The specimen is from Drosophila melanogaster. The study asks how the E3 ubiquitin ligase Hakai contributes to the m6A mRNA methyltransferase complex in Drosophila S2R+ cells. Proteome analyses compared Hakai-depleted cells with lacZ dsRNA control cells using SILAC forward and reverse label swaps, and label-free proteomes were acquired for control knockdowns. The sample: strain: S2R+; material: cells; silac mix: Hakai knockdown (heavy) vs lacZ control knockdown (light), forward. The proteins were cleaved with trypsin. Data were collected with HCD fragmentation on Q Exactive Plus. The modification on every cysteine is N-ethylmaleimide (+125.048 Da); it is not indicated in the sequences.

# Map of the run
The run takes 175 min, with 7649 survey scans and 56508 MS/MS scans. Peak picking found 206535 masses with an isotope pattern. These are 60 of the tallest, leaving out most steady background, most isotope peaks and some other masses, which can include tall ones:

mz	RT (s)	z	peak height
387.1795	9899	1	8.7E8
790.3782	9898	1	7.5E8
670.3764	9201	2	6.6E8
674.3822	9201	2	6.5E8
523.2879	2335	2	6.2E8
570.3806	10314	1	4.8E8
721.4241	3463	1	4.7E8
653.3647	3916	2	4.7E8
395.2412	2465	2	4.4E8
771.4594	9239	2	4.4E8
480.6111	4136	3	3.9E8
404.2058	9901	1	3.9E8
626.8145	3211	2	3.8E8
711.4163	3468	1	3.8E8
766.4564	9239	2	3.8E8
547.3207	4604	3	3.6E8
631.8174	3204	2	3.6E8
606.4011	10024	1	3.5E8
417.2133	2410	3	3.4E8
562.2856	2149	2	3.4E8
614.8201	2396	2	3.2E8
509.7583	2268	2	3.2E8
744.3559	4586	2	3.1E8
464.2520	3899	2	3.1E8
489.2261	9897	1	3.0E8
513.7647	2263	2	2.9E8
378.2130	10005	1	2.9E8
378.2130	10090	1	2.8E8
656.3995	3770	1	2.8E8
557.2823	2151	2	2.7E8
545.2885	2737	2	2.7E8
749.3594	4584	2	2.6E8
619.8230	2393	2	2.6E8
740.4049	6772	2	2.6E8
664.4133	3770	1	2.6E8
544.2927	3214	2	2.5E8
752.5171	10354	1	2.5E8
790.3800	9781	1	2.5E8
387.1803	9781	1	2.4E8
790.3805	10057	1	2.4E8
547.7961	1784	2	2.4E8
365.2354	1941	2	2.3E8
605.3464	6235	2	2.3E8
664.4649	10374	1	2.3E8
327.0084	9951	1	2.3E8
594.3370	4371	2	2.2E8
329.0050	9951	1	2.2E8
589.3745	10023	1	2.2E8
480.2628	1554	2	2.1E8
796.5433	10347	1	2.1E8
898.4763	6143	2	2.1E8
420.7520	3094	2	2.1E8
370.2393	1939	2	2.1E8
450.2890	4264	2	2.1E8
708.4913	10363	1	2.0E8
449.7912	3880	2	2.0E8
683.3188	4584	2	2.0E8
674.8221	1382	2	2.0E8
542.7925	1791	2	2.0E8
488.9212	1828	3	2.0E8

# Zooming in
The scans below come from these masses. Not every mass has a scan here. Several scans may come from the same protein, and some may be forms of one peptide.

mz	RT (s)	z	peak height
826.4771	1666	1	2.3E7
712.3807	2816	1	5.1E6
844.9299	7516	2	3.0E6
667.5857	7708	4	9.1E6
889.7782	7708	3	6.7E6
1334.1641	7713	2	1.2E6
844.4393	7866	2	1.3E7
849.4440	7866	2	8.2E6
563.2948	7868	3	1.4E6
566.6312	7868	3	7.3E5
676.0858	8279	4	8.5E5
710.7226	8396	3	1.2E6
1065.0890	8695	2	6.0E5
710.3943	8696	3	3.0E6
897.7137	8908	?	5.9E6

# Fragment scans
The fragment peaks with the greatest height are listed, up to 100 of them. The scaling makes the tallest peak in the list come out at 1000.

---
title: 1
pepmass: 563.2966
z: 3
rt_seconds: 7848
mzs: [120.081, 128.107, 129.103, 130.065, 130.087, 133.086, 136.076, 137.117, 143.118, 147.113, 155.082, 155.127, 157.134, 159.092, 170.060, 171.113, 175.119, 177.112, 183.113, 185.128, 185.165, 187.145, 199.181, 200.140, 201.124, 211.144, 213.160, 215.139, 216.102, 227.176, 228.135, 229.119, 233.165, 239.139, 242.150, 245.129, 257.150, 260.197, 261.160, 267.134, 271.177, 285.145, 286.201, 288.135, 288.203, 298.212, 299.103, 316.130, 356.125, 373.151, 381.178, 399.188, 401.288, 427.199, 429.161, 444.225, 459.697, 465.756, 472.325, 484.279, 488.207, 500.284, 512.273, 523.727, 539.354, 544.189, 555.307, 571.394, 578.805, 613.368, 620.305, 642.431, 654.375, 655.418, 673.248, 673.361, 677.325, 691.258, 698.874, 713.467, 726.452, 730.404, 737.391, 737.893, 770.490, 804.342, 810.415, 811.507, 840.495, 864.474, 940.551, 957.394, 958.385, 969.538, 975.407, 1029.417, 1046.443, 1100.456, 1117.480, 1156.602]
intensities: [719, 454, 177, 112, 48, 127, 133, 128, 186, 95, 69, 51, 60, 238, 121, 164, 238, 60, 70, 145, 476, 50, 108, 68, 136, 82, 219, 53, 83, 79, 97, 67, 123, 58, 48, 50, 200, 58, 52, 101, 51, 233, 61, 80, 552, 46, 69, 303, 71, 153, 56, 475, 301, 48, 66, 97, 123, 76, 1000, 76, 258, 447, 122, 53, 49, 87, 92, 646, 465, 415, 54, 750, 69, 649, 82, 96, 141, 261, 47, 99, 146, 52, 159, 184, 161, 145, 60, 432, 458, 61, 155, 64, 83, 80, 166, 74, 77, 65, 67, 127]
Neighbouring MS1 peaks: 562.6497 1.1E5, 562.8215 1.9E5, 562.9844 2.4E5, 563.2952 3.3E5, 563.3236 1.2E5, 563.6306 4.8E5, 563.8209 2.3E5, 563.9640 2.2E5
Matched peaks: 175.119 = y1 +R, 288.203 = y2 +L, 401.288 = y3 +L, 472.325 = y4 +A, 571.394 = y5 +V, 286.201 = y5^2, 642.431 = y6 +A, 713.467 = y7 +A, 770.490 = y8 +G, 245.129 = b2 +FP, 691.258 = b6, 804.342 = b7 +L, 975.407 = b9 +NG, 1046.443 = b10 +A, 1117.480 = b11 +A, 271.177 = y2-NH3, 673.248 = b6-H2O, 957.394 = b9-H2O, 958.385 = b9-NH3, 1029.417 = b10-NH3, 1100.456 = b11-NH3, 242.150 = int AAV, 298.212 = int ALL, 429.161 = int PSDE, 544.189 = int PSDED, 120.081 = immonium F
Best hit: FPSDEDLNGAAVALLR [0.98]

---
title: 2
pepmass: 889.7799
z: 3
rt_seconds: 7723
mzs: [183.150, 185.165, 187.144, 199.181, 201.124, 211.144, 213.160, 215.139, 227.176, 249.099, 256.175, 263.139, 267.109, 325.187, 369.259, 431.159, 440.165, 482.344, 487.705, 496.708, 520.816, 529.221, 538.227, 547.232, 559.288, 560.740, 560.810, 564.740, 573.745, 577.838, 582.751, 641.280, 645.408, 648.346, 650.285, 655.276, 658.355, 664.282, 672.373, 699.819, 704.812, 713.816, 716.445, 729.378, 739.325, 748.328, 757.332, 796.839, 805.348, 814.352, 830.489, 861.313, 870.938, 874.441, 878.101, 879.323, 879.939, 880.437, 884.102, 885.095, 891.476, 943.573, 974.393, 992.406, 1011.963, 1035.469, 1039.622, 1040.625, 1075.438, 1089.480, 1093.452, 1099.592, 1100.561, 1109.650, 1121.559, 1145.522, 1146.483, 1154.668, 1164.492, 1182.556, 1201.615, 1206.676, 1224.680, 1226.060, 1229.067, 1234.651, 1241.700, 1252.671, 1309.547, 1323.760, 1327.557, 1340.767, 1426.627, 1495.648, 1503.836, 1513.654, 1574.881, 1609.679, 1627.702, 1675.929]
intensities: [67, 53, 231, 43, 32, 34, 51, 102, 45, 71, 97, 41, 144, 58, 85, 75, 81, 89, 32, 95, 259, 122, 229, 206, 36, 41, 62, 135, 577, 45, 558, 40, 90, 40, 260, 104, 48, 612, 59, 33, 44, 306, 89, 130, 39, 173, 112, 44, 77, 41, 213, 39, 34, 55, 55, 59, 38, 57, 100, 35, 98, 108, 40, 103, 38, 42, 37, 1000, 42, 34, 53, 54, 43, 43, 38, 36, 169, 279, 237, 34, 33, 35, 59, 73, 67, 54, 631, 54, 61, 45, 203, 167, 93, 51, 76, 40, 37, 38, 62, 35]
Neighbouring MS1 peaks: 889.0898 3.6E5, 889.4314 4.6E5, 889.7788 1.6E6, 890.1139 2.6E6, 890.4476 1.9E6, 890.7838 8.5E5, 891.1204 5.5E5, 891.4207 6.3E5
Matched peaks: 256.175 = y2 +TK(+8), 369.259 = y3 +L, 482.344 = y4 +L, 645.408 = y5 +Y, 716.445 = y6 +A, 830.489 = y7 +N, 943.573 = y8 +I, 1040.625 = y9 +P, 520.816 = y9^2, 1154.668 = y10 +N, 577.838 = y10^2, 1241.700 = y11 +S, 1340.767 = y12 +V, 1503.836 = y13 +Y, 1574.881 = y14 +A, 1675.929 = y15 +T, 267.109 = b2 +EH, 879.323 = b8, 440.165 = b8^2, 992.406 = b9 +I, 496.708 = b9^2, 1093.452 = b10 +T, 547.232 = b10^2, 1164.492 = b11 +A, 582.751 = b11^2, 1327.557 = b12 +Y, 664.282 = b12^2, 1426.627 = b13 +V, 713.816 = b13^2, 1513.654 = b14 +S, 757.332 = b14^2, 1627.702 = b15 +N, 814.352 = b15^2, 1011.963 = b19^2, 1224.680 = y11-NH3, 249.099 = b2-H2O, 861.313 = b8-H2O, 431.159 = b8-H2O^2, 974.393 = b9-H2O, 487.705 = b9-H2O^2, 1075.438 = b10-H2O, 538.227 = b10-H2O^2, 1146.483 = b11-H2O, 573.745 = b11-H2O^2, 1309.547 = b12-H2O, 655.276 = b12-H2O^2, 704.812 = b13-H2O^2, 1495.648 = b14-H2O, 748.328 = b14-H2O^2, 1609.679 = b15-H2O, 805.348 = b15-H2O^2, 884.102 = parent-NH3^3, 183.150 = int PI-CO, 187.144 = int IT-CO, 199.181 = int LL-CO, 211.144 = int PI, 215.139 = int IT, 227.176 = int LL, 263.139 = int YV, 325.187 = int NPI, 559.288 = int PINAY, 672.373 = int PINAYL
Best hit: EHSDASHDITAYVSNPINAYLLTK(+8) [0.99]

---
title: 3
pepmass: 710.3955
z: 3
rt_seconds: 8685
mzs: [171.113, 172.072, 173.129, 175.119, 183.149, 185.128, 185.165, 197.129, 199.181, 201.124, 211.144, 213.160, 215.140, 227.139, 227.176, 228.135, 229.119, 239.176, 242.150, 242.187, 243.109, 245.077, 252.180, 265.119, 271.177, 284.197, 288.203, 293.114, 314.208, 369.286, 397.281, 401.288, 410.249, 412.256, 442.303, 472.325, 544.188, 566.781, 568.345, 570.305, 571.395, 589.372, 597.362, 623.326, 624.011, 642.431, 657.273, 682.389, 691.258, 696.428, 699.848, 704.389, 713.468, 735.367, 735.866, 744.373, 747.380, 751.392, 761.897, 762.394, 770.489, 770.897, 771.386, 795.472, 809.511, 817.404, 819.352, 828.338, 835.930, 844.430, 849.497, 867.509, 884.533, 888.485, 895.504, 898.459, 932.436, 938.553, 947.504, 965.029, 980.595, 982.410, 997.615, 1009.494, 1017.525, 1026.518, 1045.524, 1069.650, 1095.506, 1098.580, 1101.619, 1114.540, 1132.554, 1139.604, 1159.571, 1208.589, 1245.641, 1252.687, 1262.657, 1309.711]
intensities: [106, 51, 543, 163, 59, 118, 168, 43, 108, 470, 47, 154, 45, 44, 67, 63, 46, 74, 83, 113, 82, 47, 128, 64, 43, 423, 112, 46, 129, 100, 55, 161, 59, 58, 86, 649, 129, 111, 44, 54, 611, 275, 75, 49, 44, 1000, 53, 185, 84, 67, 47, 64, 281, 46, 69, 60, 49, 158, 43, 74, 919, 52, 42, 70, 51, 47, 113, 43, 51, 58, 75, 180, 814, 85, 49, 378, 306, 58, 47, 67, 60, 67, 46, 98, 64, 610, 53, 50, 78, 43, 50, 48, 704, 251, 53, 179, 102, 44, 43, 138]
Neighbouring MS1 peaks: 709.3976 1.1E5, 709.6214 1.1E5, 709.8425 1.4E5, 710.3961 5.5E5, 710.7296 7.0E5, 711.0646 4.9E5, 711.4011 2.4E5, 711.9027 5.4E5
Against scan 1, this peptide measures about 441.30 Da heavier. Shared peaks include that scan's y1, y2, y3, y4, y5, y6, y7 and y8. Shifted by that mass: scan 1's b6 to 1132.554 (b10 here), b7 to 1245.641 (b11 here).
Matched peaks: 175.119 = y1 +R, 288.203 = y2 +L, 401.288 = y3 +L, 472.325 = y4 +A, 571.395 = y5 +V, 642.431 = y6 +A, 713.468 = y7 +A, 770.489 = y8 +G, 884.533 = y9 +N, 997.615 = y10 +L, 770.897 = y15^2, 844.430 = y16^2 +F, 965.029 = y18^2 +LK, 201.124 = b2 +SL, 314.208 = b3 +L, 442.303 = b4 +K, 589.372 = b5 +F, 888.485 = b8 +PSD, 1017.525 = b9 +E, 1132.554 = b10 +D, 566.781 = b10^2, 1245.641 = b11 +L, 623.326 = b11^2, 744.373 = b14^2 +NGA, 271.177 = y2-NH3, 867.509 = y9-NH3, 980.595 = y10-NH3, 761.897 = y15-H2O^2, 762.394 = y15-NH3^2, 835.930 = y16-NH3^2, 1114.540 = b10-H2O, 699.848 = b13-H2O^2, 735.367 = b14-H2O^2, 735.866 = b14-NH3^2, 771.386 = b15-NH3^2, 173.129 = a2, 704.389 = parent-H2O^3, 171.113 = int AV, 172.072 = int NG, 185.128 = int AL, 199.181 = int LL-CO, 227.176 = int LL, 228.135 = int LN, 229.119 = int DL, 242.150 = int AAV, 242.187 = int LK, 243.109 = int NGA, 245.077 = int DE, 284.197 = int VAL, 397.281 = int VALL, 544.188 = int PSDED, 657.273 = int PSDEDL
Best hit: SLLKFPSDEDLNGAAVALLR [0.99]

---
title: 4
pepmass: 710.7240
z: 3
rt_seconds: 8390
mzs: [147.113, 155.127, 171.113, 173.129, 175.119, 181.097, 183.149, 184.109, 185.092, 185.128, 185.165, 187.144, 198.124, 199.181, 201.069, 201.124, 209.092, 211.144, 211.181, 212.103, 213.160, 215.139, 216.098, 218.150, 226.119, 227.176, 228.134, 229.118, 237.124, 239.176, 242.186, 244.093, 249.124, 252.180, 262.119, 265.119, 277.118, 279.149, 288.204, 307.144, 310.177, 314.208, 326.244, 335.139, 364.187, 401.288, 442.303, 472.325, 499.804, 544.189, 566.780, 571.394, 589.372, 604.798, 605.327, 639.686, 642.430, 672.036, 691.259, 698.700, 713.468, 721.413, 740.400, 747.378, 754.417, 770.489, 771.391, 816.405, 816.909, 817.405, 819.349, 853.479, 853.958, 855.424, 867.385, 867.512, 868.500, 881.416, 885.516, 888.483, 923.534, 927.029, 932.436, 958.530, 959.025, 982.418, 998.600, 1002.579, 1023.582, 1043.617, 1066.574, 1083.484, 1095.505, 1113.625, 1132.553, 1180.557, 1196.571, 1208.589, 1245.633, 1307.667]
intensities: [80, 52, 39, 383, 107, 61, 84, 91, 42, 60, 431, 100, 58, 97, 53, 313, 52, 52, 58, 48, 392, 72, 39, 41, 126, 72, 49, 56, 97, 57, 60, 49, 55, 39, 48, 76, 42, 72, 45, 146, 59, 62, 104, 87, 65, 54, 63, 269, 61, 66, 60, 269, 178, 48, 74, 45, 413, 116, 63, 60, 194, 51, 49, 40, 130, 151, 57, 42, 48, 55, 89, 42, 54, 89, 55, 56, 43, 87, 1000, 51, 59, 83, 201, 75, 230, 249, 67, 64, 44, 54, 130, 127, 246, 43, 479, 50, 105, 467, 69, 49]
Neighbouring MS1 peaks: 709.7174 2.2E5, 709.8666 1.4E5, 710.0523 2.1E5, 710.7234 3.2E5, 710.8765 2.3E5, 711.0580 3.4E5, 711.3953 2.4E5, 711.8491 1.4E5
Relative to scan 3, the neutral mass is about 0.99 Da heavier. The peaks in common include that scan's y1, y2, y3, y4, y5, y6, y7 and y8. Moved by the same mass, divided by the ion's charge: that scan's y9 to 885.516, y10 to 998.600, y15^2 to 771.391.
Matched peaks: 175.119 = y1 +R, 288.204 = y2 +L, 401.288 = y3 +L, 472.325 = y4 +A, 571.394 = y5 +V, 642.430 = y6 +A, 713.468 = y7 +A, 770.489 = y8 +G, 885.516 = y9 +N(deam), 998.600 = y10 +L, 499.804 = y10^2, 1113.625 = y11 +D, 771.391 = y15^2, 201.124 = b2 +SL, 314.208 = b3 +L, 442.303 = b4 +K, 589.372 = b5 +F, 888.483 = b8 +PSD, 1132.553 = b10 +ED, 566.780 = b10^2, 1245.633 = b11 +L, 173.129 = a2, 244.093 = int N(deam)GA, 544.189 = int PSDED
Best hit: SLLKFPSDEDLN(deam)GAAVALLR [0.99]

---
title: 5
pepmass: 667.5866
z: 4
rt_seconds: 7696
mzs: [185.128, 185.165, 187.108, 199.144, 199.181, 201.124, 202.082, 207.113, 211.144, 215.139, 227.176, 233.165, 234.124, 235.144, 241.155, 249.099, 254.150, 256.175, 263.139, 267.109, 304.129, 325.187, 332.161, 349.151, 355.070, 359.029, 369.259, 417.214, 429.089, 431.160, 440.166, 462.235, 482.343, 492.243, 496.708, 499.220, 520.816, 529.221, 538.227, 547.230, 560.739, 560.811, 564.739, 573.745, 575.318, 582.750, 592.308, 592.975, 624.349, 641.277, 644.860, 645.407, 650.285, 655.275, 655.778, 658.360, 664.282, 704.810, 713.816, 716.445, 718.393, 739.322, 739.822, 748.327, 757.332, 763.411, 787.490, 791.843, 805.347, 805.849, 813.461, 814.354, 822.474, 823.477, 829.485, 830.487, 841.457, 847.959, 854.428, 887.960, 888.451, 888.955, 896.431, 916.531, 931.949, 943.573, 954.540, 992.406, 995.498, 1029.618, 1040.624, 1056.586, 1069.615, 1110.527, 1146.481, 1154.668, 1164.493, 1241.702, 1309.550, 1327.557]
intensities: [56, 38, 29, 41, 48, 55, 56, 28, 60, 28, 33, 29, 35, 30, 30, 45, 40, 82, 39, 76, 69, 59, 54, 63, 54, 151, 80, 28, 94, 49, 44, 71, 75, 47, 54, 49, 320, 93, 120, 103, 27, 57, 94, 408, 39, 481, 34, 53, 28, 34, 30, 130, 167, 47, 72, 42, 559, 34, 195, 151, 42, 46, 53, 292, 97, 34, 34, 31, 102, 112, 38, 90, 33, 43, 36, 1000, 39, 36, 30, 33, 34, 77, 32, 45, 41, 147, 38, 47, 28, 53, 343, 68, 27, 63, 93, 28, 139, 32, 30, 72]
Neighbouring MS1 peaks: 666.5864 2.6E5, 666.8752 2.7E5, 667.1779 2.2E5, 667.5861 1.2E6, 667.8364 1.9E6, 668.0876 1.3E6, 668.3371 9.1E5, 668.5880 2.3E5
The same neutral mass as scan 2, at another charge and at about the same time. Recurring here: that scan's y5, y6, y7, y8, y9, y9^2, y10 and y11.
Matched peaks: 256.175 = y2 +TK(+8), 369.259 = y3 +L, 482.343 = y4 +L, 645.407 = y5 +Y, 716.445 = y6 +A, 830.487 = y7 +N, 943.573 = y8 +I, 1040.624 = y9 +P, 520.816 = y9^2, 1154.668 = y10 +N, 1241.702 = y11 +S, 267.109 = b2 +EH, 440.166 = b8^2, 992.406 = b9 +I, 496.708 = b9^2, 547.230 = b10^2 +T, 1164.493 = b11 +A, 582.750 = b11^2, 1327.557 = b12 +Y, 664.282 = b12^2, 713.816 = b13^2 +V, 757.332 = b14^2 +S, 814.354 = b15^2 +N, 233.165 = y4-NH3^2, 813.461 = y7-NH3, 249.099 = b2-H2O, 431.160 = b8-H2O^2, 538.227 = b10-H2O^2, 1146.481 = b11-H2O, 573.745 = b11-H2O^2, 1309.550 = b12-H2O, 655.275 = b12-H2O^2, 704.810 = b13-H2O^2, 748.327 = b14-H2O^2, 805.347 = b15-H2O^2, 187.108 = int VS, 199.181 = int LL-CO, 202.082 = int SN, 211.144 = int PI, 215.139 = int IT, 227.176 = int LL, 235.144 = int YV-CO, 263.139 = int YV, 325.187 = int NPI, 349.151 = int NAY, 462.235 = int INAY, 655.778 = b12-H2O^2 iso1, 805.849 = b15-H2O^2 iso1
Best hit: EHSDASHDITAYVSNPINAYLLTK(+8) [0.99]

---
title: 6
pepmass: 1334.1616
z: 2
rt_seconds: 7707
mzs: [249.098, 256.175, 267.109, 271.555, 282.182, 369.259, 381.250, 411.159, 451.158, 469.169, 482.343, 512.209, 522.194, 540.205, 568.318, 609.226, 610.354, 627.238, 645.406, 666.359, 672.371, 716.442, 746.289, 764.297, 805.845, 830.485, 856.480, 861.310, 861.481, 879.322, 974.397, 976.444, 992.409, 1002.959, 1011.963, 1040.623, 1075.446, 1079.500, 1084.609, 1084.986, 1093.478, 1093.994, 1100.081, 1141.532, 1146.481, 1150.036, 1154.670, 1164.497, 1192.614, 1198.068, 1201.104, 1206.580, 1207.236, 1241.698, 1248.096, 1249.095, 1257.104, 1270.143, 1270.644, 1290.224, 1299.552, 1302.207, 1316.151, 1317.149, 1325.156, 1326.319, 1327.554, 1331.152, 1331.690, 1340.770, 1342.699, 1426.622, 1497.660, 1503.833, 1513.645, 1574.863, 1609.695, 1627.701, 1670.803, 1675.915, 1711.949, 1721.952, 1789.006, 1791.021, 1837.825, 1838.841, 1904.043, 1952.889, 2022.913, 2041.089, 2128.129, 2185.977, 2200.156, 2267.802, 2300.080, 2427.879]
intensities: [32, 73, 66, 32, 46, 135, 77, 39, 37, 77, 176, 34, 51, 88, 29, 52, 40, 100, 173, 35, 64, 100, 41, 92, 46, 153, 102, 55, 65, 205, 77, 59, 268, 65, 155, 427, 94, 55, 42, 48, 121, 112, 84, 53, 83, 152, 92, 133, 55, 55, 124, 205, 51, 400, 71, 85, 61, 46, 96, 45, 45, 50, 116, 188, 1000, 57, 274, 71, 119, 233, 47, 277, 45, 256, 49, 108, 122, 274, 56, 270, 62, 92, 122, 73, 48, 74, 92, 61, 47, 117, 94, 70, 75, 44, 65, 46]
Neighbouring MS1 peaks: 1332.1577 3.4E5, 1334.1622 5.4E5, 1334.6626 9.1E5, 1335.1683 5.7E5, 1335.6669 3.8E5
The same neutral mass as scan 5, in a different charge state and at about the same time. The peaks in common include that scan's y3, y4, y5, y6, y7, y9, y10 and y11.
Matched peaks: 256.175 = y2 +TK(+8), 369.259 = y3 +L, 482.343 = y4 +L, 645.406 = y5 +Y, 716.442 = y6 +A, 830.485 = y7 +N, 1040.623 = y9 +PI, 1154.670 = y10 +N, 1241.698 = y11 +S, 1340.770 = y12 +V, 1503.833 = y13 +Y, 1574.863 = y14 +A, 1675.915 = y15 +T, 1789.006 = y16 +I, 1904.043 = y17 +D, 2041.089 = y18 +H, 2128.129 = y19 +S, 1100.081 = y20^2 +A, 1201.104 = y22^2 +SD, 267.109 = b2 +EH, 469.169 = b4 +SD, 540.205 = b5 +A, 627.238 = b6 +S, 764.297 = b7 +H, 879.322 = b8 +D, 992.409 = b9 +I, 1164.497 = b11 +TA, 1327.554 = b12 +Y, 1426.622 = b13 +V, 1513.645 = b14 +S, 1627.701 = b15 +N, 1837.825 = b17 +PI, 976.444 = b18^2 +N, 2022.913 = b19 +A, 1011.963 = b19^2, 2185.977 = b20 +Y, 1150.036 = b21^2 +L, 1206.580 = b22^2 +L, 1257.104 = b23^2 +T, 249.098 = b2-H2O, 451.158 = b4-H2O, 522.194 = b5-H2O, 609.226 = b6-H2O, 746.289 = b7-H2O, 861.310 = b8-H2O, 974.397 = b9-H2O, 1075.446 = b10-H2O, 1146.481 = b11-H2O, 1609.695 = b15-H2O, 805.845 = b15-NH3^2, 1002.959 = b19-H2O^2, 1084.986 = b20-NH3^2, 1141.532 = b21-NH3^2, 1198.068 = b22-NH3^2, 1248.096 = b23-H2O^2, 512.209 = a5, 1299.552 = a12, 1325.156 = parent-H2O^2, 672.371 = int PINAYL, 1838.841 = b17 iso1
Best hit: EHSDASHDITAYVSNPINAYLLTK(+8) [0.99]

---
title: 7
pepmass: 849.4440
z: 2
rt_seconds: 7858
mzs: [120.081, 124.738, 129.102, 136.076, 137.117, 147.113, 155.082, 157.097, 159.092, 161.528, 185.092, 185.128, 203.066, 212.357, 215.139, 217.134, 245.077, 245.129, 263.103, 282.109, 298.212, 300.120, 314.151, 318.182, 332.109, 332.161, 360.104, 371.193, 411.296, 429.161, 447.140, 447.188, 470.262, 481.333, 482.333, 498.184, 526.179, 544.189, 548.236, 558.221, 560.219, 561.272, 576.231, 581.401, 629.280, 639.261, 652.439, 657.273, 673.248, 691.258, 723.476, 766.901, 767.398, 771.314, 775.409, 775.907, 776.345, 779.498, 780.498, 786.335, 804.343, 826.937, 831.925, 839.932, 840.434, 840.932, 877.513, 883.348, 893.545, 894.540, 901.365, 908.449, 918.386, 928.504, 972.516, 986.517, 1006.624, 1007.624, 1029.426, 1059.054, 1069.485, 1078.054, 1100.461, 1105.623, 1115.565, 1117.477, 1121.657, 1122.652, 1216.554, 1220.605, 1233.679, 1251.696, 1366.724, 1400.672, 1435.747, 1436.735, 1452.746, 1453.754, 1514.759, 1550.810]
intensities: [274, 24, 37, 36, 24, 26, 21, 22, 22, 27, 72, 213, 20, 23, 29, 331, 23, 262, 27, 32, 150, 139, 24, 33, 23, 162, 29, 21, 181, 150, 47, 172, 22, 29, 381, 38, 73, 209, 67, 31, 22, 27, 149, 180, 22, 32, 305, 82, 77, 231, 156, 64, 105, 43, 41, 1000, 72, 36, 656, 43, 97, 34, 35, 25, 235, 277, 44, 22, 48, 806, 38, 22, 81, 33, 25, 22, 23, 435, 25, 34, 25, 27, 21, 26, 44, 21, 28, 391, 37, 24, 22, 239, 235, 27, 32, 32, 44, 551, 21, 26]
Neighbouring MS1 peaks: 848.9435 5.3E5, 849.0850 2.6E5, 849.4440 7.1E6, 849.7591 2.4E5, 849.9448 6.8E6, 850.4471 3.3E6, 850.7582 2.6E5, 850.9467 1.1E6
Relative to scan 1, this peptide measures about 10.01 Da heavier. Shared peaks include that scan's b2, b6, b7 and b11. Moved by the same mass: that scan's y1 to 185.128, y2 to 298.212, y3 to 411.296, y4 to 482.333, y5 to 581.401.
Matched peaks: 185.128 = y1 +R(+10), 298.212 = y2 +L, 411.296 = y3 +L, 482.333 = y4 +A, 581.401 = y5 +V, 652.439 = y6 +A, 723.476 = y7 +A, 780.498 = y8 +G, 894.540 = y9 +N, 1007.624 = y10 +L, 1122.652 = y11 +D, 1251.696 = y12 +E, 1366.724 = y13 +D, 1453.754 = y14 +S, 1550.810 = y15 +P, 775.907 = y15^2, 245.129 = b2 +FP, 332.161 = b3 +S, 447.188 = b4 +D, 576.231 = b5 +E, 691.258 = b6 +D, 804.343 = b7 +L, 918.386 = b8 +N, 1117.477 = b11 +GAA, 1216.554 = b12 +V, 1400.672 = b14 +AL, 877.513 = y9-NH3, 1105.623 = y11-NH3, 1233.679 = y12-H2O, 1435.747 = y14-H2O, 1436.735 = y14-NH3, 766.901 = y15-H2O^2, 767.398 = y15-NH3^2, 314.151 = b3-H2O, 558.221 = b5-H2O, 673.248 = b6-H2O, 786.335 = b7-H2O, 901.365 = b8-NH3, 1029.426 = b10-NH3, 1100.461 = b11-NH3, 217.134 = a2, 548.236 = a5, 776.345 = a7, 840.434 = parent-H2O^2, 840.932 = parent-NH3^2, 157.097 = int PS-CO, 185.092 = int PS, 203.066 = int SD, 245.077 = int DE, 282.109 = int PSD-H2O, 300.120 = int PSD, 332.109 = int SDE, 360.104 = int DED, 429.161 = int PSDE, 447.140 = int SDED, 544.189 = int PSDED, 657.273 = int PSDEDL, 120.081 = immonium F
Best hit: FPSDEDLNGAAVALLR(+10) [0.99]

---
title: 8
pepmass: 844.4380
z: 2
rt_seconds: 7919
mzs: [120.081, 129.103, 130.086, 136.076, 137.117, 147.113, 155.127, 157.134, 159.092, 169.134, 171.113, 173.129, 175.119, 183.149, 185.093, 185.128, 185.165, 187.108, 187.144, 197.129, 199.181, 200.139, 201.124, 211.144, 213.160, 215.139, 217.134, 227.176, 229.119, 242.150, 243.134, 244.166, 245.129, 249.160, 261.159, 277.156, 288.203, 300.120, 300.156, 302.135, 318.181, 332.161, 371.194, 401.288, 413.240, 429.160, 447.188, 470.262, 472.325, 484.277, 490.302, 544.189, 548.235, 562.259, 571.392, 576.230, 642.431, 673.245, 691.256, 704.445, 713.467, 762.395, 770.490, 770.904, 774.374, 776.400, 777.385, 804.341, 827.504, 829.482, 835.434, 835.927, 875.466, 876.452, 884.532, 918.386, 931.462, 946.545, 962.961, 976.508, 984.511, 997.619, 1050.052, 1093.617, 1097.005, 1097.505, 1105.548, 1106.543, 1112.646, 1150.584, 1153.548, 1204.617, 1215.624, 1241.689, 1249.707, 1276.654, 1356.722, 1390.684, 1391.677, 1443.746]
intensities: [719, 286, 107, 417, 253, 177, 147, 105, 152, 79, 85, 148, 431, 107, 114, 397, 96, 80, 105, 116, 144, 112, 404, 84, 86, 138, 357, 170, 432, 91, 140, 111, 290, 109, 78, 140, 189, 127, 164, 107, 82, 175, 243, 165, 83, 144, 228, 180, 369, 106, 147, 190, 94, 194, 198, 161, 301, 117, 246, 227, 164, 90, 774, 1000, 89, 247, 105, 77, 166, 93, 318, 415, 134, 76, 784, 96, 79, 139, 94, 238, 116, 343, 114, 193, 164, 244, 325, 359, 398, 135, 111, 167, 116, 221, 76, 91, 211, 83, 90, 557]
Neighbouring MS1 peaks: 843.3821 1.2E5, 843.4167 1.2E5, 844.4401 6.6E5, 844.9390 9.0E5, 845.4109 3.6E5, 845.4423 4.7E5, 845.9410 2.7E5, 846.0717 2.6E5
Same neutral mass as scan 1, at another charge. Recurring here: that scan's y1, y2, y3, y4, y5, y6, y7 and y8.
Matched peaks: 175.119 = y1 +R, 288.203 = y2 +L, 401.288 = y3 +L, 472.325 = y4 +A, 571.392 = y5 +V, 642.431 = y6 +A, 713.467 = y7 +A, 770.490 = y8 +G, 884.532 = y9 +N, 997.619 = y10 +L, 1112.646 = y11 +D, 1241.689 = y12 +E, 1356.722 = y13 +D, 1443.746 = y14 +S, 770.904 = y15^2 +P, 245.129 = b2 +FP, 332.161 = b3 +S, 447.188 = b4 +D, 576.230 = b5 +E, 691.256 = b6 +D, 804.341 = b7 +L, 918.386 = b8 +N, 762.395 = y15-NH3^2, 673.245 = b6-H2O, 217.134 = a2, 548.235 = a5, 835.434 = parent-H2O^2, 835.927 = parent-NH3^2, 157.134 = int AL-CO, 171.113 = int AV, 185.093 = int PS, 185.128 = int AL, 199.181 = int LL-CO, 201.124 = int DL-CO, 227.176 = int LL, 229.119 = int DL, 242.150 = int AAV, 300.120 = int PSD, 429.160 = int PSDE, 544.189 = int PSDED, 120.081 = immonium F
Best hit: FPSDEDLNGAAVALLR [0.99]

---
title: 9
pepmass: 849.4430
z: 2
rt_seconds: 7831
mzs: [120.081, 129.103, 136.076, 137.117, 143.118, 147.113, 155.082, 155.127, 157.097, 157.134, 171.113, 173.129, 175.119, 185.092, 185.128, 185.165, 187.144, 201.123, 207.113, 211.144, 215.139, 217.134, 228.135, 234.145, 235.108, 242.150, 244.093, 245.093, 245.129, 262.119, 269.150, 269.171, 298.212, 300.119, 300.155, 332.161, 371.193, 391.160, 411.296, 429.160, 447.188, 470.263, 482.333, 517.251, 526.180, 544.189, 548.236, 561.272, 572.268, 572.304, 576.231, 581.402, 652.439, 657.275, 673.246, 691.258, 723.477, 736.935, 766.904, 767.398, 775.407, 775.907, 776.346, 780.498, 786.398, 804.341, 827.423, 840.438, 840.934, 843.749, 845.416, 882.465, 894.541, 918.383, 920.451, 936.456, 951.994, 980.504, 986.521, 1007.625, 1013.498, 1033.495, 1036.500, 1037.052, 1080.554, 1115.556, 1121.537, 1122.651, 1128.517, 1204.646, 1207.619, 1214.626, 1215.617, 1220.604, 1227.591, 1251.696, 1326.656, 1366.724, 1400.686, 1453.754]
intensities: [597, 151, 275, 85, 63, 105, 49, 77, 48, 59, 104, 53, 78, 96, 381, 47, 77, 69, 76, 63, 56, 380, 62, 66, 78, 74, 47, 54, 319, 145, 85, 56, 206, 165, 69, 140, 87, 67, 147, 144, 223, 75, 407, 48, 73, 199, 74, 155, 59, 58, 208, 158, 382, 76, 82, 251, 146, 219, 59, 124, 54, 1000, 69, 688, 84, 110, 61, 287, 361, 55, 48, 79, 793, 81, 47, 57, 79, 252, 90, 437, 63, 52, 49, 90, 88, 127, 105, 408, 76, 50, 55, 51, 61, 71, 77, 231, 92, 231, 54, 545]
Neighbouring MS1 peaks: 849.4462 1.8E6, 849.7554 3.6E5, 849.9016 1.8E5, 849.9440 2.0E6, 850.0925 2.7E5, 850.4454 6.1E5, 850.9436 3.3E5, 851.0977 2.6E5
Same precursor as scan 7 and at about the same time. Shared peaks include scan 7's y8, y9, y10, y11, y12, y13, y14 and y15^2.
Matched peaks: 185.128 = y1 +R(+10), 298.212 = y2 +L, 411.296 = y3 +L, 482.333 = y4 +A, 581.402 = y5 +V, 652.439 = y6 +A, 723.477 = y7 +A, 780.498 = y8 +G, 894.541 = y9 +N, 1007.625 = y10 +L, 1122.651 = y11 +D, 1251.696 = y12 +E, 1366.724 = y13 +D, 1453.754 = y14 +S, 775.907 = y15^2 +P, 245.129 = b2 +FP, 332.161 = b3 +S, 447.188 = b4 +D, 576.231 = b5 +E, 691.258 = b6 +D, 804.341 = b7 +L, 918.383 = b8 +N, 766.904 = y15-H2O^2, 767.398 = y15-NH3^2, 673.246 = b6-H2O, 217.134 = a2, 548.236 = a5, 776.346 = a7, 840.438 = parent-H2O^2, 840.934 = parent-NH3^2, 143.118 = int AV-CO, 157.097 = int PS-CO, 171.113 = int AV, 185.092 = int PS, 228.135 = int LN, 242.150 = int AAV, 300.119 = int PSD, 429.160 = int PSDE, 544.189 = int PSDED, 657.275 = int PSDEDL, 120.081 = immonium F
Best hit: FPSDEDLNGAAVALLR(+10) [0.99]

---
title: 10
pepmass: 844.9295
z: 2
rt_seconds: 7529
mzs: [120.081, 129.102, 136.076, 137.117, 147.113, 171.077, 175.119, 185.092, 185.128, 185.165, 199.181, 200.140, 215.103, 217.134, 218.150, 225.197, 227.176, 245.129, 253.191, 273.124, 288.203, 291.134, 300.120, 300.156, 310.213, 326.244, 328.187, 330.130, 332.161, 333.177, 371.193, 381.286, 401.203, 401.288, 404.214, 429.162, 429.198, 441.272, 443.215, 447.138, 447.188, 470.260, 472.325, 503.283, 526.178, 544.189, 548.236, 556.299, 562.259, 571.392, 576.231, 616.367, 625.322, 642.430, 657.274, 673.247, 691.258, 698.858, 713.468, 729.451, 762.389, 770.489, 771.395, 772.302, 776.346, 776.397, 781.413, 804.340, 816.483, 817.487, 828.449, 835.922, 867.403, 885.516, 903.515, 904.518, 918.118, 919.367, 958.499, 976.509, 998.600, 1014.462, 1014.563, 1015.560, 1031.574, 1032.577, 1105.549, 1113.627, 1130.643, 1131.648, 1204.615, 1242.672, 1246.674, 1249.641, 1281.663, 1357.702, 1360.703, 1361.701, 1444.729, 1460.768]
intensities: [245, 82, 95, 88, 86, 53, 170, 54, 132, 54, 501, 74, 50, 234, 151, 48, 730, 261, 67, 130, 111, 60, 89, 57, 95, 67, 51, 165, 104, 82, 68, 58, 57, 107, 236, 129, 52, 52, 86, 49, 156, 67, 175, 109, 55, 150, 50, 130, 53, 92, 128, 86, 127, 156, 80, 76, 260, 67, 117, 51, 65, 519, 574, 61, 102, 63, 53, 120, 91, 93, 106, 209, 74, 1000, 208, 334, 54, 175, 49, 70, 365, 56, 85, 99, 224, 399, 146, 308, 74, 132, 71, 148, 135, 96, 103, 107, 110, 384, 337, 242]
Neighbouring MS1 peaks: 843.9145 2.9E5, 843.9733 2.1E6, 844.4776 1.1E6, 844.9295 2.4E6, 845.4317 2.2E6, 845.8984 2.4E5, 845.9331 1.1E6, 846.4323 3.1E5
Against scan 1, this peptide measures about 0.98 Da heavier. Recurring here: that scan's y1, y2, y3, y4, y5, y6, y7 and y8.
Matched peaks: 175.119 = y1 +R, 288.203 = y2 +L, 401.288 = y3 +L, 472.325 = y4 +A, 571.392 = y5 +V, 642.430 = y6 +A, 713.468 = y7 +A, 770.489 = y8 +G, 885.516 = y9 +N(deam), 998.600 = y10 +L, 1113.627 = y11 +D, 1242.672 = y12 +E, 1357.702 = y13 +D, 1444.729 = y14 +S, 771.395 = y15^2 +P, 245.129 = b2 +FP, 332.161 = b3 +S, 447.188 = b4 +D, 576.231 = b5 +E, 691.258 = b6 +D, 804.340 = b7 +L, 919.367 = b8 +N(deam), 762.389 = y15-H2O^2, 673.247 = b6-H2O, 217.134 = a2, 548.236 = a5, 776.346 = a7, 835.922 = parent-H2O^2, 185.092 = int PS, 185.128 = int AL, 199.181 = int LL-CO, 227.176 = int LL, 300.120 = int PSD, 429.162 = int PSDE, 447.138 = int SDED, 544.189 = int PSDED, 657.274 = int PSDEDL, 120.081 = immonium F
Best hit: FPSDEDLN(deam)GAAVALLR [0.99]

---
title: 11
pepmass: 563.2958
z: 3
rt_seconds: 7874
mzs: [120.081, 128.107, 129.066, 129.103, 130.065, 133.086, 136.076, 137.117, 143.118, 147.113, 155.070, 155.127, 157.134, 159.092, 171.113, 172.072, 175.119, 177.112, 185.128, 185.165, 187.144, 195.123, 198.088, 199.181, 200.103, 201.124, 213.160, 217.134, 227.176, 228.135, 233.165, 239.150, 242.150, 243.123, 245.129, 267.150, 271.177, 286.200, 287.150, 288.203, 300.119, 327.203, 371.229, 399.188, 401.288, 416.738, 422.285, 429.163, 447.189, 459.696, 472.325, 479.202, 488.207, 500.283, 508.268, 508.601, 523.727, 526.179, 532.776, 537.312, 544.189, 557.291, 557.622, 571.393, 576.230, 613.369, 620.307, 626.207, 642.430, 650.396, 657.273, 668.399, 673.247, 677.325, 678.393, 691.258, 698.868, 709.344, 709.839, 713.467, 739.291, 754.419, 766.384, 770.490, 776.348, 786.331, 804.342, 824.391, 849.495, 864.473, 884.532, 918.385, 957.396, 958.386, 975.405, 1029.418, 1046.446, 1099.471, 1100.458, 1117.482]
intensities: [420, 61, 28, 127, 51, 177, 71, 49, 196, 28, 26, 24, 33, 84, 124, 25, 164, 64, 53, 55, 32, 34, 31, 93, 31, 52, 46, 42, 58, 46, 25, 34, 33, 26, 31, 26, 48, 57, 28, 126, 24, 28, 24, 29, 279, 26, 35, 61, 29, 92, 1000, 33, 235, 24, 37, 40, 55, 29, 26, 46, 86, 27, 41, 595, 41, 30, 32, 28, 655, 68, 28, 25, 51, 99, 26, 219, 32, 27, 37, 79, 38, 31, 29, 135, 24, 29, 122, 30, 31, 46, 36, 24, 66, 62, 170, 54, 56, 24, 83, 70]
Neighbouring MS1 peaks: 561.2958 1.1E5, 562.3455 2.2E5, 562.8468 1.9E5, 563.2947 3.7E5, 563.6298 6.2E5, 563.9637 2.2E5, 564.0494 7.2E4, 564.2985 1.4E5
Same precursor as scan 1 and at about the same time. The peaks in common include that scan's y2, y3, y4, y5, y5^2, y6, y7 and y8.
Matched peaks: 175.119 = y1 +R, 288.203 = y2 +L, 401.288 = y3 +L, 472.325 = y4 +A, 571.393 = y5 +V, 286.200 = y5^2, 642.430 = y6 +A, 713.467 = y7 +A, 770.490 = y8 +G, 884.532 = y9 +N, 245.129 = b2 +FP, 447.189 = b4 +SD, 576.230 = b5 +E, 691.258 = b6 +D, 804.342 = b7 +L, 918.385 = b8 +N, 975.405 = b9 +G, 1046.446 = b10 +A, 1117.482 = b11 +A, 271.177 = y2-NH3, 673.247 = b6-H2O, 786.331 = b7-H2O, 957.396 = b9-H2O, 958.386 = b9-NH3, 1029.418 = b10-NH3, 1099.471 = b11-H2O, 1100.458 = b11-NH3, 217.134 = a2, 776.348 = a7, 557.291 = parent-H2O^3, 557.622 = parent-NH3^3, 129.066 = int GA, 143.118 = int AV-CO, 157.134 = int AL-CO, 171.113 = int AV, 172.072 = int NG, 185.128 = int AL, 199.181 = int LL-CO, 200.103 = int GAA, 227.176 = int LL, 228.135 = int LN, 242.150 = int AAV, 300.119 = int PSD, 429.163 = int PSDE, 544.189 = int PSDED, 657.273 = int PSDEDL, 120.081 = immonium F
Best hit: FPSDEDLNGAAVALLR [0.98]

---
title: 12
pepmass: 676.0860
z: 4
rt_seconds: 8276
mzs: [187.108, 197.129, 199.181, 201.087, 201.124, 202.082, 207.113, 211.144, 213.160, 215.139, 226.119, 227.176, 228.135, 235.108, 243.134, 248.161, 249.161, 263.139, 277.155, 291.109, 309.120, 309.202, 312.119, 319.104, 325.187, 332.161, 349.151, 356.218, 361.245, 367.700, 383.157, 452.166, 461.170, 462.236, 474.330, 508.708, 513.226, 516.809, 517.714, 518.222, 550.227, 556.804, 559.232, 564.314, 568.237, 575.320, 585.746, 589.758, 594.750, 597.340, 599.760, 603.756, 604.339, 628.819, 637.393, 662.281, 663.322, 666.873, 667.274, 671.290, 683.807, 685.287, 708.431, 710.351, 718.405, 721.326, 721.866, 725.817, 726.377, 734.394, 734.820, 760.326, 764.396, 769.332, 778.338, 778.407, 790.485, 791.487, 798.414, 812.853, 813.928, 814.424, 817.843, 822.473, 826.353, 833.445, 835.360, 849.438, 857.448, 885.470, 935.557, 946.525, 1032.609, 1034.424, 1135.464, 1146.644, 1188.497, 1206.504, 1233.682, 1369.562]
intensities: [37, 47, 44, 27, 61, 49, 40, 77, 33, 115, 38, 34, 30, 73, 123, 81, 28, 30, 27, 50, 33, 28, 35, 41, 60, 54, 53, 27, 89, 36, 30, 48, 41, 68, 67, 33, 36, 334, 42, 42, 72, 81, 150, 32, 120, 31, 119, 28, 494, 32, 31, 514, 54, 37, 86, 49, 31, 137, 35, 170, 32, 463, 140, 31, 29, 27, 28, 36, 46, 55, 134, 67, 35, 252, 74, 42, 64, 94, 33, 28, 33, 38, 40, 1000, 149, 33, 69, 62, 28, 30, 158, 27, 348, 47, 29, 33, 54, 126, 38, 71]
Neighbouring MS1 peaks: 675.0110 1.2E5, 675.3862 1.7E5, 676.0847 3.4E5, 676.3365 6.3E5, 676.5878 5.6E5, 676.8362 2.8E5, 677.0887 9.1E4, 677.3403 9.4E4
Matched peaks: 248.161 = y2 +TK, 361.245 = y3 +L, 474.330 = y4 +L, 637.393 = y5 +Y, 708.431 = y6 +A, 822.473 = y7 +N, 935.557 = y8 +I, 1032.609 = y9 +P, 516.809 = y9^2, 1146.644 = y10 +N, 1233.682 = y11 +S, 309.120 = b2 +(ac)-EH, 461.170 = b8^2, 1034.424 = b9 +I, 517.714 = b9^2, 1135.464 = b10 +T, 568.237 = b10^2, 1206.504 = b11 +A, 603.756 = b11^2, 1369.562 = b12 +Y, 685.287 = b12^2, 734.820 = b13^2 +V, 778.338 = b14^2 +S, 835.360 = b15^2 +N, 291.109 = b2-H2O, 452.166 = b8-H2O^2, 508.708 = b9-H2O^2, 559.232 = b10-H2O^2, 1188.497 = b11-H2O, 594.750 = b11-H2O^2, 725.817 = b13-H2O^2, 769.332 = b14-H2O^2, 826.353 = b15-H2O^2, 187.108 = int VS, 197.129 = int IT-H2O, 199.181 = int LL-CO, 202.082 = int SN, 207.113 = int AY-CO, 211.144 = int PI, 215.139 = int IT, 227.176 = int LL, 228.135 = int IN, 235.108 = int AY, 249.161 = int YL-CO, 263.139 = int YV, 277.155 = int YL, 325.187 = int NPI, 349.151 = int NAY, 462.236 = int INAY
Best hit: (ac)-EHSDASHDITAYVSNPINAYLLTK [0.55]

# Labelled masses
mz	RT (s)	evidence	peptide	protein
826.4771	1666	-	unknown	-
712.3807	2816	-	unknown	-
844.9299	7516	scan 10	FPSDEDLN(deam)GAAVALLR	PH4alphaEFB
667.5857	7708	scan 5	EHSDASHDITAYVSNPINAYLLTK(+8)	PH4alphaEFB
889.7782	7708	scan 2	EHSDASHDITAYVSNPINAYLLTK(+8)	PH4alphaEFB
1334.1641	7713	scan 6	EHSDASHDITAYVSNPINAYLLTK(+8)	PH4alphaEFB
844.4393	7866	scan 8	FPSDEDLNGAAVALLR	PH4alphaEFB
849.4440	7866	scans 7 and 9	FPSDEDLNGAAVALLR(+10)	PH4alphaEFB
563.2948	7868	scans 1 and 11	FPSDEDLNGAAVALLR	PH4alphaEFB
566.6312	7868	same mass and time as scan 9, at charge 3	FPSDEDLNGAAVALLR(+10)	PH4alphaEFB
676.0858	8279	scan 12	(ac)-EHSDASHDITAYVSNPINAYLLTK (uncertain)	PH4alphaEFB, if the peptide is right
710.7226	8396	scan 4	SLLKFPSDEDLN(deam)GAAVALLR	PH4alphaEFB
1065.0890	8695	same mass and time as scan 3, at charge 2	SLLKFPSDEDLNGAAVALLR	PH4alphaEFB
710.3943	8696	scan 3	SLLKFPSDEDLNGAAVALLR	PH4alphaEFB
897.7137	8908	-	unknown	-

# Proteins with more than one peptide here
- Scans 1, 2, 3, 4, 5, 6, 7, 8, 9, 10 and 11: 3 peptides of procollagen-proline 4-dioxygenase (PH4alphaEFB, Q9VA69). These scans cover residues 70-93 and 123-142 of its 550 residues. Scan 12 may belong here too.